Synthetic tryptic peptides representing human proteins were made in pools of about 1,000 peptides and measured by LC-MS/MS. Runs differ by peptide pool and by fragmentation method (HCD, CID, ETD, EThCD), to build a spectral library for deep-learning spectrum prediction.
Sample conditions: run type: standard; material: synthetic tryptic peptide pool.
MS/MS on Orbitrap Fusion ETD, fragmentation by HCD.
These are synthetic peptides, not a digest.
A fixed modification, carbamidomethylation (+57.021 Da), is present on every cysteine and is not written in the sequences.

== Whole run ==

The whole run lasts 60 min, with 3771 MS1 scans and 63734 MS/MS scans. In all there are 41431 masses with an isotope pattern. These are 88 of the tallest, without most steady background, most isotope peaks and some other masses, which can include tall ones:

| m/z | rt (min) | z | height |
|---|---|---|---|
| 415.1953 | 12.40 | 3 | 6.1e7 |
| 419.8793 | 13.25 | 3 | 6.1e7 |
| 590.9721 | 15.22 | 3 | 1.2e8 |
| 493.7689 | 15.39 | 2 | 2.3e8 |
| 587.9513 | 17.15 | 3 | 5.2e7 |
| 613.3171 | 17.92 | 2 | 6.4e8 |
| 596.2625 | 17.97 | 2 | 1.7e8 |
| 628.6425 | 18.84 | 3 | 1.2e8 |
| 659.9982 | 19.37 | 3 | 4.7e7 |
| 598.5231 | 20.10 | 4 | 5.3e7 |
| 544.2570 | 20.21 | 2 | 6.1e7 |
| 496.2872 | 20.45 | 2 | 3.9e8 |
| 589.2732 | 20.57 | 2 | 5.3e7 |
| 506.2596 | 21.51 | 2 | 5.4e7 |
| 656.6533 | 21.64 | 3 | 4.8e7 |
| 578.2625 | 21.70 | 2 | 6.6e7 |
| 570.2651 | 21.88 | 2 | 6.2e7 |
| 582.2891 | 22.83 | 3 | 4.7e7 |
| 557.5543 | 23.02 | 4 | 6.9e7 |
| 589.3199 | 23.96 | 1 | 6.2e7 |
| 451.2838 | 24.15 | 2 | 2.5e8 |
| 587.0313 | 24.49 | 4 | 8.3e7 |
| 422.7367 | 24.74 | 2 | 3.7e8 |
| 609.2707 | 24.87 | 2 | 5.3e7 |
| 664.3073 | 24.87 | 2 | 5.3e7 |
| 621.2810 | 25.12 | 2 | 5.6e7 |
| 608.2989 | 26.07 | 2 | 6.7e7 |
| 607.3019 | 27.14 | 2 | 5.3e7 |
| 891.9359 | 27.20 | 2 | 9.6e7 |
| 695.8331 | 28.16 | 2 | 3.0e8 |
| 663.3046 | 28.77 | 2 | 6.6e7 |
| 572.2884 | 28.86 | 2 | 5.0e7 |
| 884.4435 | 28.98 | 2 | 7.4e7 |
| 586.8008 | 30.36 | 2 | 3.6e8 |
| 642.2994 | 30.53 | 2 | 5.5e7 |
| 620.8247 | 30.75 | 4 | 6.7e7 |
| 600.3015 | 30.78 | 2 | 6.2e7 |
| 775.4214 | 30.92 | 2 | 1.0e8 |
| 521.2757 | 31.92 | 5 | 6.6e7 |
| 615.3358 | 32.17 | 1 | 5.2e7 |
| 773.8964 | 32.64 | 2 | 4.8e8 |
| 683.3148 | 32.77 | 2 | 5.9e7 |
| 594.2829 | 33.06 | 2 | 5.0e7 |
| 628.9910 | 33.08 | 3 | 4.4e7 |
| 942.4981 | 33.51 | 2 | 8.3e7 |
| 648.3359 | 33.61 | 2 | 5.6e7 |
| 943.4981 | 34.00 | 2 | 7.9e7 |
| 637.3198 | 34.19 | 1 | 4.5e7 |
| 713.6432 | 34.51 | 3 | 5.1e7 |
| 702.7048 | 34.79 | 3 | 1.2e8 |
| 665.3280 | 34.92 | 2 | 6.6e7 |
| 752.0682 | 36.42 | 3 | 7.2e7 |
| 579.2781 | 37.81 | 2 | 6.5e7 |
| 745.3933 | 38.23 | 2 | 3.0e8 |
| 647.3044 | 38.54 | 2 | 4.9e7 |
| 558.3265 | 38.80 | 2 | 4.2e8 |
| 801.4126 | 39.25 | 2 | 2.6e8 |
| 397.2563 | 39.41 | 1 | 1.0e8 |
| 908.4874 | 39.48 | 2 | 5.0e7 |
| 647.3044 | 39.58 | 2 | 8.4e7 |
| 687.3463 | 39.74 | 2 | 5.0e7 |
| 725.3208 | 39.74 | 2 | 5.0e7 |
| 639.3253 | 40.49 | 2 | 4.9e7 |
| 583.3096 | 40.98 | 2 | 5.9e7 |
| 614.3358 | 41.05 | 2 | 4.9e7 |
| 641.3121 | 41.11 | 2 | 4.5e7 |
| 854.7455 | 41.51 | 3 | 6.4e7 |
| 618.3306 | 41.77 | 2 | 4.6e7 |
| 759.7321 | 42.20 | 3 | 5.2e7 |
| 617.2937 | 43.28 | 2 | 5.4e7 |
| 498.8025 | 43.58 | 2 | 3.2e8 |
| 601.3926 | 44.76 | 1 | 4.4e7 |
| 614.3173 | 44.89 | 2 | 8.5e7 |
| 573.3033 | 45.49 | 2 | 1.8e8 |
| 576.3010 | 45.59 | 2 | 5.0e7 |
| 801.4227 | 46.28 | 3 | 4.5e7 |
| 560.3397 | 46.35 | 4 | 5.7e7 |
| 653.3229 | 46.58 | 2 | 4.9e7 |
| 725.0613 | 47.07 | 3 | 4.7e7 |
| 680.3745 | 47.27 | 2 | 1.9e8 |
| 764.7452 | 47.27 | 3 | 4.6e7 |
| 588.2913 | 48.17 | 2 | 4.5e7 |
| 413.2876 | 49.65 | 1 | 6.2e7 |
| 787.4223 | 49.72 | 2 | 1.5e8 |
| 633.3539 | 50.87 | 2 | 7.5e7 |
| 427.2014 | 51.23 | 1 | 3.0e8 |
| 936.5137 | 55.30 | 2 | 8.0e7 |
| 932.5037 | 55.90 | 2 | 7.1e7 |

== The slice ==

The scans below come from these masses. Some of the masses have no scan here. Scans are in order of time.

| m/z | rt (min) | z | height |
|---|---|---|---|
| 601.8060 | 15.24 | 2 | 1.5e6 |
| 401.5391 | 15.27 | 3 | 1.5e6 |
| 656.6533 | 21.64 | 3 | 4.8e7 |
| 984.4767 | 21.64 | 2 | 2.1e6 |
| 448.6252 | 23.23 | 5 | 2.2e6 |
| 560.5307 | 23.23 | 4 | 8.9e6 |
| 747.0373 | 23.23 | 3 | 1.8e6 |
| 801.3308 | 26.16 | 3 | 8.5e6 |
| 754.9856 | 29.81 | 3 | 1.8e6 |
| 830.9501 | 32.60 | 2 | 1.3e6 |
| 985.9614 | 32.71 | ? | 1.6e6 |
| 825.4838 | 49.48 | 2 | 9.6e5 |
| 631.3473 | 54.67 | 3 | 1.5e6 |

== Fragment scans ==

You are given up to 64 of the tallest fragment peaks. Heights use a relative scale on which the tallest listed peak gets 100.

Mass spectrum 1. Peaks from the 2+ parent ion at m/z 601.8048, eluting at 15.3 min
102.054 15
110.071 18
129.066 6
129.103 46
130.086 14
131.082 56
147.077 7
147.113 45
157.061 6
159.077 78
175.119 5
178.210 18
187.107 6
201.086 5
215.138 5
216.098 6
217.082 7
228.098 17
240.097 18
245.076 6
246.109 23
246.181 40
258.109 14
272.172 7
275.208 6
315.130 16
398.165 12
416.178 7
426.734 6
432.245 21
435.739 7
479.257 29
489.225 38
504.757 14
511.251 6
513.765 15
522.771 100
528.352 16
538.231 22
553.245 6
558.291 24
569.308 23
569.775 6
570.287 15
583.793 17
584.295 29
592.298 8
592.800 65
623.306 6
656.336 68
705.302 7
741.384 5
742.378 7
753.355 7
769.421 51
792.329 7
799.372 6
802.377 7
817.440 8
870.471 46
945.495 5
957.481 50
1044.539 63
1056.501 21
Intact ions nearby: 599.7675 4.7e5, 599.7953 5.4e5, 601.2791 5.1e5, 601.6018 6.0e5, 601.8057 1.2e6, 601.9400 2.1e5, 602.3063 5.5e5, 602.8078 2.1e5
Suggested sequence: SASSTLSHGEVK
Confidence: very high
Matched peaks:
102.054 15 E immonium
110.071 18 H immonium
129.066 6 unknown
129.103 46 y1-18
130.086 14 y1-17
131.082 56 a2
147.077 7 unknown
147.113 45 y1
157.061 6 unknown
159.077 78 b2
175.119 5 unknown
178.210 18 unknown
187.107 6 unknown
201.086 5 unknown
215.138 5 int. TL
216.098 6 unknown
217.082 7 unknown
228.098 17 b3-18
240.097 18 unknown
245.076 6 unknown
246.109 23 b3
246.181 40 y2
258.109 14 unknown
272.172 7 unknown
275.208 6 unknown
315.130 16 b4-18
398.165 12 unknown
416.178 7 b5-18
426.734 6 y8-18^2
432.245 21 y4
435.739 7 y8^2
479.257 29 y9^2
489.225 38 unknown
504.757 14 unknown
511.251 6 unknown
513.765 15 y10-18^2
522.771 100 y10^2
528.352 16 unknown
538.231 22 unknown
553.245 6 unknown
558.291 24 y11^2
569.308 23 y5
569.775 6 unknown
570.287 15 unknown
583.793 17 unknown
584.295 29 unknown
592.298 8 unknown
592.800 65 p-18^2
623.306 6 unknown
656.336 68 y6
705.302 7 unknown
741.384 5 unknown
742.378 7 unknown
753.355 7 b8-18
769.421 51 y7
792.329 7 unknown
799.372 6 unknown
802.377 7 unknown
817.440 8 unknown
870.471 46 y8
945.495 5 unknown
957.481 50 unknown
1044.539 63 y10
1056.501 21 b11

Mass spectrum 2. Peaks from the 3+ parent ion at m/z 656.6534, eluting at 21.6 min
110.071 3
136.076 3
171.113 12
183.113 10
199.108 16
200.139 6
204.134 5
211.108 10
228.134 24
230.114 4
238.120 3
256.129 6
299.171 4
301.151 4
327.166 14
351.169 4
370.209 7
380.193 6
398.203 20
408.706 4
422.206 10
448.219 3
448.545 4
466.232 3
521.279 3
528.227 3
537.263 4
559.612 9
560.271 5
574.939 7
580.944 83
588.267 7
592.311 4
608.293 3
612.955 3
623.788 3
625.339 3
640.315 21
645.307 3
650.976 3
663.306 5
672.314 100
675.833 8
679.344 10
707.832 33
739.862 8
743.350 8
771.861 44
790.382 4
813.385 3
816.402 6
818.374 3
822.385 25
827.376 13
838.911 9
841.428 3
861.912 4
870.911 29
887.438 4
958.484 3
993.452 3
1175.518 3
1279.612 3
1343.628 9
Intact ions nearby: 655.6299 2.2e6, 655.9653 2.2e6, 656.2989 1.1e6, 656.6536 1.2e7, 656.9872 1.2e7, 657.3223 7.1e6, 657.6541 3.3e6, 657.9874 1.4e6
Suggested sequence: LNPTGAAPAGCAAHSAVAM[Oxidation]GK
Confidence: very high
Matched peaks:
110.071 3 H immonium
136.076 3 unknown
171.113 12 int. AV
183.113 10 unknown
199.108 16 int. PT
200.139 6 a2
204.134 5 y2
211.108 10 b2-17
228.134 24 b2
230.114 4 int. TGA
238.120 3 int. PTG-18
256.129 6 int. PTG
299.171 4 unknown
301.151 4 int. TGAA
327.166 14 int. PTGA
351.169 4 y3
370.209 7 unknown
380.193 6 unknown
398.203 20 int. PTGAA
408.706 4 y8^2
422.206 10 y4
448.219 3 unknown
448.545 4 unknown
466.232 3 b5-17
521.279 3 y5
528.227 3 int. PAGCAA
537.263 4 b6-17
559.612 9 unknown
560.271 5 unknown
574.939 7 unknown
580.944 83 y19^3
588.267 7 y12^2
592.311 4 y6
608.293 3 unknown
612.955 3 unknown
623.788 3 y13^2
625.339 3 unknown
640.315 21 y14-64^2
645.307 3 b14^2
650.976 3 p-17^3
663.306 5 y14-18^2
672.314 100 y14^2
675.833 8 y15-64^2
679.344 10 y7
707.832 33 y15^2
739.862 8 y17-64^2
743.350 8 y16^2
771.861 44 y17^2
790.382 4 y18-64^2
813.385 3 y18-18^2
816.402 6 y8
818.374 3 unknown
822.385 25 y18^2
827.376 13 unknown
838.911 9 y19-64^2
841.428 3 unknown
861.912 4 y19-18^2
870.911 29 y19^2
887.438 4 y9
958.484 3 y10
993.452 3 b11-17
1175.518 3 unknown
1279.612 3 y14-64
1343.628 9 y14

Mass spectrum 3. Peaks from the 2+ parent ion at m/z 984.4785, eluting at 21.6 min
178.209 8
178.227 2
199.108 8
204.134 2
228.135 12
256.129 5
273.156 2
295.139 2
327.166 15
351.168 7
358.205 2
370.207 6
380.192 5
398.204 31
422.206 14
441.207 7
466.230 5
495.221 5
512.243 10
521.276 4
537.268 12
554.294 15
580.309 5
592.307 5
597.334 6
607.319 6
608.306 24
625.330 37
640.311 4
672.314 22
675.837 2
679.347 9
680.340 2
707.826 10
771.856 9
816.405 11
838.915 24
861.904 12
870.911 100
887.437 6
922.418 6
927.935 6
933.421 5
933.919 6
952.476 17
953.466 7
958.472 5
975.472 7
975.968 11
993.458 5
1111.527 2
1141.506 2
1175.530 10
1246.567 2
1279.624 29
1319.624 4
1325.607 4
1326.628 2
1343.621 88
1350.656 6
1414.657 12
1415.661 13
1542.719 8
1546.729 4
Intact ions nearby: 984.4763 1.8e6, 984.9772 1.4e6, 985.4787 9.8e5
The same neutral mass as scan 2, in a different charge state and at about the same time. Shared peaks include scan 2's y8, y9, y10, y14, y14^2, y15^2, y17^2 and y19^2.
Suggested sequence: LNPTGAAPAGCAAHSAVAM[Oxidation]GK
Confidence: very high
Matched peaks:
178.209 8 unknown
178.227 2 unknown
199.108 8 int. PT
204.134 2 y2
228.135 12 b2
256.129 5 int. PTG
273.156 2 unknown
295.139 2 unknown
327.166 15 int. PTGA
351.168 7 y3
358.205 2 y4-64
370.207 6 unknown
380.192 5 unknown
398.204 31 int. PTGAA
422.206 14 y4
441.207 7 unknown
466.230 5 b5-17
495.221 5 unknown
512.243 10 unknown
521.276 4 y5
537.268 12 b6-17
554.294 15 b6
580.309 5 unknown
592.307 5 y6
597.334 6 a7
607.319 6 b7-18
608.306 24 b7-17
625.330 37 b7
640.311 4 y14-64^2
672.314 22 y14^2
675.837 2 y15-64^2
679.347 9 y7
680.340 2 y7 M+1
707.826 10 y15^2
771.856 9 y17^2
816.405 11 y8
838.915 24 y19-64^2
861.904 12 y19-18^2
870.911 100 y19^2
887.437 6 y9
922.418 6 unknown
927.935 6 y20^2
933.421 5 unknown
933.919 6 unknown
952.476 17 p-64^2
953.466 7 unknown
958.472 5 y10
975.472 7 p-18^2
975.968 11 p-17^2
993.458 5 b11-17
1111.527 2 y12-64
1141.506 2 unknown
1175.530 10 y12
1246.567 2 y13
1279.624 29 y14-64
1319.624 4 unknown
1325.607 4 y14-18
1326.628 2 y14-18 M+1
1343.621 88 y14
1350.656 6 y15-64
1414.657 12 y15
1415.661 13 y15 M+1
1542.719 8 y17
1546.729 4 b17

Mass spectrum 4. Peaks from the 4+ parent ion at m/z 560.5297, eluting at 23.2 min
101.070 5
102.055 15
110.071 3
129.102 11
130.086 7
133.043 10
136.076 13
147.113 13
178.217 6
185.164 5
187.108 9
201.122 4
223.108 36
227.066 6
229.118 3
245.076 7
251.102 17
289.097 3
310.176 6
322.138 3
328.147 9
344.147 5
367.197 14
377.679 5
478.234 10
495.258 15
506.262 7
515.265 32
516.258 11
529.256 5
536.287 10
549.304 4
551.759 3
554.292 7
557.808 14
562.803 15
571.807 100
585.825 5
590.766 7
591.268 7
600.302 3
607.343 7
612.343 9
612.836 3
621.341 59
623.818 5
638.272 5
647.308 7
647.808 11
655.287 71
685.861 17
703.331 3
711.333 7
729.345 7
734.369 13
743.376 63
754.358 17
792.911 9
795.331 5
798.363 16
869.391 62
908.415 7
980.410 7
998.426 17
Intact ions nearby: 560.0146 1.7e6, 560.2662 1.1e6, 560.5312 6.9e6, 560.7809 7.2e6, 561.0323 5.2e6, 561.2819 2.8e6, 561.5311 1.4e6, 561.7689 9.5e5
Suggested sequence: APQHKGHTTALVEDVCQGYK
Confidence: very high
Matched peaks:
101.070 5 Q immonium
102.055 15 E immonium
110.071 3 H immonium
129.102 11 y1-18
130.086 7 y1-17
133.043 10 C(cam) immonium
136.076 13 Y immonium
147.113 13 y1
178.217 6 unknown
185.164 5 unknown
187.108 9 unknown
201.122 4 int. VE-28
223.108 36 unknown
227.066 6 int. ED-18
229.118 3 int. VE
245.076 7 int. ED
251.102 17 unknown
289.097 3 int. CQ
310.176 6 y2
322.138 3 unknown
328.147 9 y5^2
344.147 5 int. VED
367.197 14 y3
377.679 5 y6^2
478.234 10 y4-17
495.258 15 y4
506.262 7 b10-18^2
515.265 32 b10^2
516.258 11 unknown
529.256 5 unknown
536.287 10 unknown
549.304 4 unknown
551.759 3 unknown
554.292 7 unknown
557.808 14 unknown
562.803 15 b11-18^2
571.807 100 b11^2
585.825 5 unknown
590.766 7 unknown
591.268 7 unknown
600.302 3 unknown
607.343 7 unknown
612.343 9 unknown
612.836 3 unknown
621.341 59 b12^2
623.818 5 unknown
638.272 5 unknown
647.308 7 unknown
647.808 11 unknown
655.287 71 y5
685.861 17 b13^2
703.331 3 unknown
711.333 7 unknown
729.345 7 unknown
734.369 13 b14-18^2
743.376 63 b14^2
754.358 17 y6
792.911 9 b15^2
795.331 5 unknown
798.363 16 unknown
869.391 62 unknown
908.415 7 unknown
980.410 7 y8-18
998.426 17 y8

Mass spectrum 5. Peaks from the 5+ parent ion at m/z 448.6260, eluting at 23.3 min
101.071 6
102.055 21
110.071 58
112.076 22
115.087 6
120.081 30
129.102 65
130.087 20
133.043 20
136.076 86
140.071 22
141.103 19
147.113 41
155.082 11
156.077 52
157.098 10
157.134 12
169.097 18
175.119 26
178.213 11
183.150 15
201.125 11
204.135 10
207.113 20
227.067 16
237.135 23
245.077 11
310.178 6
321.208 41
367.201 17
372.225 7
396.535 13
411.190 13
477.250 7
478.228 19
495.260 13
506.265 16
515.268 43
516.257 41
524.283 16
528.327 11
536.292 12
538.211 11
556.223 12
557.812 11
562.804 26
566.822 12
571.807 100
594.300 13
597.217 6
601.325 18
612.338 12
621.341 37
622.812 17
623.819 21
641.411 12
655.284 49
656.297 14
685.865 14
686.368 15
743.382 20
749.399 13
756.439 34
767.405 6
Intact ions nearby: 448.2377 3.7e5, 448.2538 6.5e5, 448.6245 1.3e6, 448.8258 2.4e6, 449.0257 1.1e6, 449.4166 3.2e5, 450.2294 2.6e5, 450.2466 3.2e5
The same neutral mass as scan 4, in a different charge state and at about the same time. Shared peaks include that scan's b12^2, b13^2, b14^2, y1, y2, y3, y4 and y5.
Suggested sequence: APQHKGHTTALVEDVCQGYK
Confidence: very high
Matched peaks:
101.071 6 Q immonium
102.055 21 E immonium
110.071 58 H immonium
112.076 22 unknown
115.087 6 unknown
120.081 30 unknown
129.102 65 y1-18
130.087 20 y1-17
133.043 20 C(cam) immonium
136.076 86 Y immonium
140.071 22 unknown
141.103 19 a2
147.113 41 y1
155.082 11 unknown
156.077 52 unknown
157.098 10 unknown
157.134 12 unknown
169.097 18 b2
175.119 26 unknown
178.213 11 unknown
183.150 15 unknown
201.125 11 unknown
204.135 10 unknown
207.113 20 b6^3
227.067 16 int. ED-18
237.135 23 unknown
245.077 11 int. ED
310.178 6 y2
321.208 41 unknown
367.201 17 y3
372.225 7 unknown
396.535 13 unknown
411.190 13 unknown
477.250 7 y4-18
478.228 19 y4-17
495.260 13 y4
506.265 16 b10-18^2
515.268 43 b10^2
516.257 41 unknown
524.283 16 unknown
528.327 11 unknown
536.292 12 unknown
538.211 11 unknown
556.223 12 unknown
557.812 11 unknown
562.804 26 b11-18^2
566.822 12 unknown
571.807 100 b11^2
594.300 13 unknown
597.217 6 unknown
601.325 18 b6-18
612.338 12 b12-18^2
621.341 37 b12^2
622.812 17 unknown
623.819 21 unknown
641.411 12 unknown
655.284 49 y5
656.297 14 y5 M+1
685.865 14 b13^2
686.368 15 b13^2 M+1
743.382 20 b14^2
749.399 13 unknown
756.439 34 unknown
767.405 6 unknown

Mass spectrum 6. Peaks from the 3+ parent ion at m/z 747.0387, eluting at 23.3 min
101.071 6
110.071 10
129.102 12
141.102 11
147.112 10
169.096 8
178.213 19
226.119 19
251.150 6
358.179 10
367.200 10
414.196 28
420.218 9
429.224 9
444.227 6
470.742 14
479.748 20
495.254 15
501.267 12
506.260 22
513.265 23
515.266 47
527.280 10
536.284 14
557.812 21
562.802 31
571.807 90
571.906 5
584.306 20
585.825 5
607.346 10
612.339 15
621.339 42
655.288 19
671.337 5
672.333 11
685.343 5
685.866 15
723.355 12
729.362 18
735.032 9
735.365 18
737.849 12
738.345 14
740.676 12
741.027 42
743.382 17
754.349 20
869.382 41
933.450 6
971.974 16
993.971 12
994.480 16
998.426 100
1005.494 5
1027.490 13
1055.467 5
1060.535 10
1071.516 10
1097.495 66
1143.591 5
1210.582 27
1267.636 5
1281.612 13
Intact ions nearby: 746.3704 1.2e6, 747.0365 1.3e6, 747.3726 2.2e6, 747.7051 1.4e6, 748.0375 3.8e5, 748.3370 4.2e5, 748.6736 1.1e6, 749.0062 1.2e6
Same neutral mass as scan 5, in a different charge state and at about the same time. Shared peaks include scan 5's b11^2, b12^2, b13^2, b14^2, y1, y3, y4 and y5.
Suggested sequence: APQHKGHTTALVEDVCQGYK
Confidence: very high
Matched peaks:
101.071 6 Q immonium
110.071 10 H immonium
129.102 12 y1-18
141.102 11 a2
147.112 10 y1
169.096 8 b2
178.213 19 unknown
226.119 19 int. PQ
251.150 6 unknown
358.179 10 unknown
367.200 10 y3
414.196 28 unknown
420.218 9 b8-18^2
429.224 9 b8^2
444.227 6 unknown
470.742 14 b9-18^2
479.748 20 b9^2
495.254 15 y4
501.267 12 unknown
506.260 22 b10-18^2
513.265 23 unknown
515.266 47 b10^2
527.280 10 unknown
536.284 14 unknown
557.812 21 unknown
562.802 31 b11-18^2
571.807 90 b11^2
571.906 5 unknown
584.306 20 unknown
585.825 5 unknown
607.346 10 unknown
612.339 15 b12-18^2
621.339 42 b12^2
655.288 19 y5
671.337 5 unknown
672.333 11 unknown
685.343 5 unknown
685.866 15 b13^2
723.355 12 y19^3
729.362 18 unknown
735.032 9 unknown
735.365 18 unknown
737.849 12 unknown
738.345 14 unknown
740.676 12 unknown
741.027 42 p-18^3
743.382 17 b14^2
754.349 20 y6
869.382 41 y7
933.450 6 unknown
971.974 16 y17^2
993.971 12 unknown
994.480 16 unknown
998.426 100 y8
1005.494 5 unknown
1027.490 13 y18-17^2
1055.467 5 unknown
1060.535 10 unknown
1071.516 10 unknown
1097.495 66 y9
1143.591 5 unknown
1210.582 27 y10
1267.636 5 unknown
1281.612 13 y11

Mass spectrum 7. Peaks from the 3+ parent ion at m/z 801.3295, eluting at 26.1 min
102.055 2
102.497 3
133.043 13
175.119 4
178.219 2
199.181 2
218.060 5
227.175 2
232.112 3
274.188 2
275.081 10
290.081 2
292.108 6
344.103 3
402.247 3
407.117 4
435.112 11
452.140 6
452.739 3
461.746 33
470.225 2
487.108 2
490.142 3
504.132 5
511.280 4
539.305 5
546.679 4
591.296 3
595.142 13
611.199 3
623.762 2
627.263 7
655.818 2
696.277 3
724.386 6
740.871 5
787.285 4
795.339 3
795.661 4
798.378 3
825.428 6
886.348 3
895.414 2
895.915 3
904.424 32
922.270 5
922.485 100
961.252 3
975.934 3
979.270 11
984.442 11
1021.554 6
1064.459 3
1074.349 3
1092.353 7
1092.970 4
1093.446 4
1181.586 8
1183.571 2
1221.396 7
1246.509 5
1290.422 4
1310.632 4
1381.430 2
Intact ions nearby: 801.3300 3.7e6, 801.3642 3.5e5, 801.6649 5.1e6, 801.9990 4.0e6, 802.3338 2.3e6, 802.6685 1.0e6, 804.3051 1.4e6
Suggested sequence: CGGCCPDDGLECVPTGQHQVR
Confidence: very high
Matched peaks:
102.055 2 E immonium
102.497 3 unknown
133.043 13 a1
175.119 4 y1
178.219 2 unknown
199.181 2 unknown
218.060 5 b2
227.175 2 unknown
232.112 3 unknown
274.188 2 y2
275.081 10 b3
290.081 2 int. EC
292.108 6 unknown
344.103 3 unknown
402.247 3 y3
407.117 4 a4
435.112 11 b4
452.140 6 unknown
452.739 3 y8-18^2
461.746 33 y8^2
470.225 2 unknown
487.108 2 unknown
490.142 3 unknown
504.132 5 unknown
511.280 4 y9^2
539.305 5 y4
546.679 4 unknown
591.296 3 y10^2
595.142 13 b5
611.199 3 unknown
623.762 2 unknown
627.263 7 int. PDDGLE
655.818 2 y11^2
696.277 3 unknown
724.386 6 y6
740.871 5 y13^2
787.285 4 unknown
795.339 3 unknown
795.661 4 p-17^3
798.378 3 y14^2
825.428 6 y7
886.348 3 unknown
895.414 2 y16-18^2
895.915 3 y16-17^2
904.424 32 y16^2
922.270 5 unknown
922.485 100 y8
961.252 3 b9-18
975.934 3 y17-17^2
979.270 11 b9
984.442 11 y17^2
1021.554 6 y9
1064.459 3 y18^2
1074.349 3 b10-18
1092.353 7 b10
1092.970 4 y19^2
1093.446 4 unknown
1181.586 8 y10
1183.571 2 unknown
1221.396 7 b11
1246.509 5 unknown
1290.422 4 unknown
1310.632 4 y11
1381.430 2 b12

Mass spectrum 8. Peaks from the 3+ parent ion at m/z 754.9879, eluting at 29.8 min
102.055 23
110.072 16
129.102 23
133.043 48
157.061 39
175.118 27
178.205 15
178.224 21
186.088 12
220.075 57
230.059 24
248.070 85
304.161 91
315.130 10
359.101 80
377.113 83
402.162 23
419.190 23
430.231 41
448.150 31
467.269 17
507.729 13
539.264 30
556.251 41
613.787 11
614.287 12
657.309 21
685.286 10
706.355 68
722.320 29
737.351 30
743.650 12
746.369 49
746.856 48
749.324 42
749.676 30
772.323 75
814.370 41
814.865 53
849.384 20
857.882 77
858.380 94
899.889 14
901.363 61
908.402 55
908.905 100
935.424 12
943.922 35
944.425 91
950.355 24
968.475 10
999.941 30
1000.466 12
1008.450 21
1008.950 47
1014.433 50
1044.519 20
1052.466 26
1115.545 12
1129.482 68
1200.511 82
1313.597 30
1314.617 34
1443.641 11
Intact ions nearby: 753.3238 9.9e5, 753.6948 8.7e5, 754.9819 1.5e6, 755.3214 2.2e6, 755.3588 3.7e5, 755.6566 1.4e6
Suggested sequence: CSEATSGQELADLESEHDER
Confidence: very high
Matched peaks:
102.055 23 E immonium
110.072 16 H immonium
129.102 23 unknown
133.043 48 a1
157.061 39 unknown
175.118 27 y1
178.205 15 unknown
178.224 21 unknown
186.088 12 int. GQ
220.075 57 a2
230.059 24 b2-18
248.070 85 b2
304.161 91 y2
315.130 10 int. GQE
359.101 80 b3-18
377.113 83 b3
402.162 23 y3-17
419.190 23 y3
430.231 41 unknown
448.150 31 b4
467.269 17 unknown
507.729 13 y8^2
539.264 30 unknown
556.251 41 y4
613.787 11 unknown
614.287 12 unknown
657.309 21 y11^2
685.286 10 y5
706.355 68 unknown
722.320 29 unknown
737.351 30 unknown
743.650 12 unknown
746.369 49 unknown
746.856 48 unknown
749.324 42 unknown
749.676 30 unknown
772.323 75 y6
814.370 41 y14^2
814.865 53 y14^2 M+1
849.384 20 unknown
857.882 77 y15^2
858.380 94 y15^2 M+1
899.889 14 y16-17^2
901.363 61 y7
908.402 55 y16^2
908.905 100 y16^2 M+1
935.424 12 unknown
943.922 35 y17^2
944.425 91 unknown
950.355 24 b9
968.475 10 unknown
999.941 30 y18-17^2
1000.466 12 unknown
1008.450 21 y18^2
1008.950 47 y18^2 M+1
1014.433 50 unknown
1044.519 20 unknown
1052.466 26 unknown
1115.545 12 unknown
1129.482 68 y9
1200.511 82 y10
1313.597 30 y11
1314.617 34 y11 M+1
1443.641 11 unknown

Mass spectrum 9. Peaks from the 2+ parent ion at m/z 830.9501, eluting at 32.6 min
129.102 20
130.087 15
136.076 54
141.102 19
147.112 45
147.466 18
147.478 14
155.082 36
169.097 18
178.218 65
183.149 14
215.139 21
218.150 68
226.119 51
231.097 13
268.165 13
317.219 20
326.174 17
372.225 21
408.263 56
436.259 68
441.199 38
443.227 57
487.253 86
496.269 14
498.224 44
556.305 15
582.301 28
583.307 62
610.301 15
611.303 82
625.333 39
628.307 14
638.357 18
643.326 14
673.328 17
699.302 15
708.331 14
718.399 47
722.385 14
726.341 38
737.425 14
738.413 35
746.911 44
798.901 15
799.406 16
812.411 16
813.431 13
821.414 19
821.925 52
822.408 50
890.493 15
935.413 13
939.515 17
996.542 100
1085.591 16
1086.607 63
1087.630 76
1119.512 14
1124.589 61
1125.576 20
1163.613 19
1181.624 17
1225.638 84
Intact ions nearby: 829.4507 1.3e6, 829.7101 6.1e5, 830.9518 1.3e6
Suggested sequence: PAGPITQGTTVSAYVAK
Confidence: very high
Matched peaks:
129.102 20 y1-18
130.087 15 y1-17
136.076 54 Y immonium
141.102 19 a2
147.112 45 y1
147.466 18 unknown
147.478 14 unknown
155.082 36 int. GP
169.097 18 b2
178.218 65 unknown
183.149 14 unknown
215.139 21 int. IT
218.150 68 y2
226.119 51 b3
231.097 13 unknown
268.165 13 int. GPI
317.219 20 y3
326.174 17 unknown
372.225 21 unknown
408.263 56 a5
436.259 68 b5
441.199 38 unknown
443.227 57 unknown
487.253 86 unknown
496.269 14 unknown
498.224 44 unknown
556.305 15 unknown
582.301 28 unknown
583.307 62 unknown
610.301 15 unknown
611.303 82 unknown
625.333 39 unknown
628.307 14 unknown
638.357 18 y6
643.326 14 unknown
673.328 17 unknown
699.302 15 unknown
708.331 14 unknown
718.399 47 y14^2
722.385 14 b8
726.341 38 unknown
737.425 14 y7
738.413 35 y15-17^2
746.911 44 y15^2
798.901 15 unknown
799.406 16 unknown
812.411 16 unknown
813.431 13 unknown
821.414 19 unknown
821.925 52 p-18^2
822.408 50 unknown
890.493 15 unknown
935.413 13 unknown
939.515 17 y9
996.542 100 y10
1085.591 16 unknown
1086.607 63 unknown
1087.630 76 unknown
1119.512 14 unknown
1124.589 61 y11
1125.576 20 y11 M+1
1163.613 19 b13-18
1181.624 17 b13
1225.638 84 y12

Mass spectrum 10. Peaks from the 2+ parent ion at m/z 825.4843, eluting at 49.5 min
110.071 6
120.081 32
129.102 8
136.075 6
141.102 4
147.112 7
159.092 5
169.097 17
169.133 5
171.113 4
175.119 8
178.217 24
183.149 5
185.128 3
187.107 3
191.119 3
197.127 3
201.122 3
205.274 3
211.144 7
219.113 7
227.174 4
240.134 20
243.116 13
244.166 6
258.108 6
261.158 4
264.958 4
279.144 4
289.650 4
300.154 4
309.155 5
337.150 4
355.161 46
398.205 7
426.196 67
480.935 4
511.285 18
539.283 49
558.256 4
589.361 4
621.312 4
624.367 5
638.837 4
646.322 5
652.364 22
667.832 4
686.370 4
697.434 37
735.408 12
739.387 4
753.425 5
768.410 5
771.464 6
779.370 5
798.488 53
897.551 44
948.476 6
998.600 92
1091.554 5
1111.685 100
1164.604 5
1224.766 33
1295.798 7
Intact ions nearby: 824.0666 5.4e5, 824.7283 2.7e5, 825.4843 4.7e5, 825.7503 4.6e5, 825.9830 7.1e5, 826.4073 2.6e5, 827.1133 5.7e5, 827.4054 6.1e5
Suggested sequence: PAADAILTVTPAAAVLR
Confidence: very high
Matched peaks:
110.071 6 unknown
120.081 32 unknown
129.102 8 unknown
136.075 6 unknown
141.102 4 a2
147.112 7 unknown
159.092 5 unknown
169.097 17 b2
169.133 5 unknown
171.113 4 int. AV
175.119 8 y1
178.217 24 unknown
183.149 5 unknown
185.128 3 int. AI
187.107 3 unknown
191.119 3 unknown
197.127 3 unknown
201.122 3 int. TV
205.274 3 unknown
211.144 7 unknown
219.113 7 unknown
227.174 4 int. IL
240.134 20 b3
243.116 13 unknown
244.166 6 unknown
258.108 6 int. AAD
261.158 4 unknown
264.958 4 unknown
279.144 4 unknown
289.650 4 unknown
300.154 4 int. DAI
309.155 5 unknown
337.150 4 b4-18
355.161 46 b4
398.205 7 a5
426.196 67 b5
480.935 4 unknown
511.285 18 a6
539.283 49 b6
558.256 4 unknown
589.361 4 unknown
621.312 4 unknown
624.367 5 a7
638.837 4 unknown
646.322 5 unknown
652.364 22 b7
667.832 4 unknown
686.370 4 unknown
697.434 37 y7
735.408 12 b8-18
739.387 4 unknown
753.425 5 unknown
768.410 5 unknown
771.464 6 unknown
779.370 5 unknown
798.488 53 y8
897.551 44 y9
948.476 6 unknown
998.600 92 y10
1091.554 5 unknown
1111.685 100 y11
1164.604 5 unknown
1224.766 33 y12
1295.798 7 y13

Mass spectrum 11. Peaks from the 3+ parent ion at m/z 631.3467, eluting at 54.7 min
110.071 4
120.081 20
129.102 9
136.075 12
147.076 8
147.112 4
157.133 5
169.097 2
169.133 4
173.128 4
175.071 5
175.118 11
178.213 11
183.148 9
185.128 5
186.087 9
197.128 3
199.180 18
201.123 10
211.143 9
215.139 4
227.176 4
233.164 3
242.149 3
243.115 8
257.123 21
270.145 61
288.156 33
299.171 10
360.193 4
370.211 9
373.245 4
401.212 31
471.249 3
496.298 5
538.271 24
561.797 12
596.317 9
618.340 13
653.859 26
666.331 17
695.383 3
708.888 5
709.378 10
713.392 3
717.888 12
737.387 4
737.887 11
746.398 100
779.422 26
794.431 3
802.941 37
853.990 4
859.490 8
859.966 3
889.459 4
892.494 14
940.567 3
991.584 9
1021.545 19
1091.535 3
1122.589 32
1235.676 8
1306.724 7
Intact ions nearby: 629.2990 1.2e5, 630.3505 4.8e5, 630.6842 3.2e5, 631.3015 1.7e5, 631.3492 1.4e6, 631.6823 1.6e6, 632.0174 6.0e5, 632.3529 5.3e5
Suggested sequence: SSLIGQALTEILQHPER
Confidence: very high
Matched peaks:
110.071 4 H immonium
120.081 20 unknown
129.102 9 unknown
136.075 12 unknown
147.076 8 a2
147.112 4 unknown
157.133 5 int. AL-28
169.097 2 unknown
169.133 4 unknown
173.128 4 int. SL-28
175.071 5 b2
175.118 11 y1
178.213 11 unknown
183.148 9 unknown
185.128 5 int. AL
186.087 9 int. GQ
197.128 3 int. LT-18
199.180 18 int. LI-28
201.123 10 int. SL
211.143 9 unknown
215.139 4 int. LT
227.176 4 int. LI
233.164 3 unknown
242.149 3 int. LQ
243.115 8 unknown
257.123 21 int. GQA
270.145 61 b3-18
288.156 33 b3
299.171 10 int. IGQ
360.193 4 unknown
370.211 9 int. IGQA
373.245 4 unknown
401.212 31 y3
471.249 3 unknown
496.298 5 unknown
538.271 24 y4
561.797 12 y9^2
596.317 9 unknown
618.340 13 y10^2
653.859 26 y11^2
666.331 17 y5
695.383 3 unknown
708.888 5 y12-18^2
709.378 10 y12-17^2
713.392 3 unknown
717.888 12 y12^2
737.387 4 unknown
737.887 11 b14-17^2
746.398 100 b14^2
779.422 26 y6
794.431 3 y14-17^2
802.941 37 y14^2
853.990 4 unknown
859.490 8 unknown
859.966 3 unknown
889.459 4 unknown
892.494 14 y7
940.567 3 unknown
991.584 9 unknown
1021.545 19 y8
1091.535 3 unknown
1122.589 32 y9
1235.676 8 y10
1306.724 7 y11

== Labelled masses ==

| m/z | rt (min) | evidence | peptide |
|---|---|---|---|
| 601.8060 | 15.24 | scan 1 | SASSTLSHGEVK |
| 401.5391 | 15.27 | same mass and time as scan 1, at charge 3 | SASSTLSHGEVK |
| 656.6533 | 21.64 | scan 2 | LNPTGAAPAGCAAHSAVAM[Oxidation]GK |
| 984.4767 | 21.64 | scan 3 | LNPTGAAPAGCAAHSAVAM[Oxidation]GK |
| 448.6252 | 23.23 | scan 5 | APQHKGHTTALVEDVCQGYK |
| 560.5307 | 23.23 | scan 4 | APQHKGHTTALVEDVCQGYK |
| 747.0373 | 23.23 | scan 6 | APQHKGHTTALVEDVCQGYK |
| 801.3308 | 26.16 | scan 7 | CGGCCPDDGLECVPTGQHQVR |
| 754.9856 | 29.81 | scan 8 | CSEATSGQELADLESEHDER |
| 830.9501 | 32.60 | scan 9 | PAGPITQGTTVSAYVAK |
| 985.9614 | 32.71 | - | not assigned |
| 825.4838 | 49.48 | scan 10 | PAADAILTVTPAAAVLR |
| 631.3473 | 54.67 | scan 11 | SSLIGQALTEILQHPER |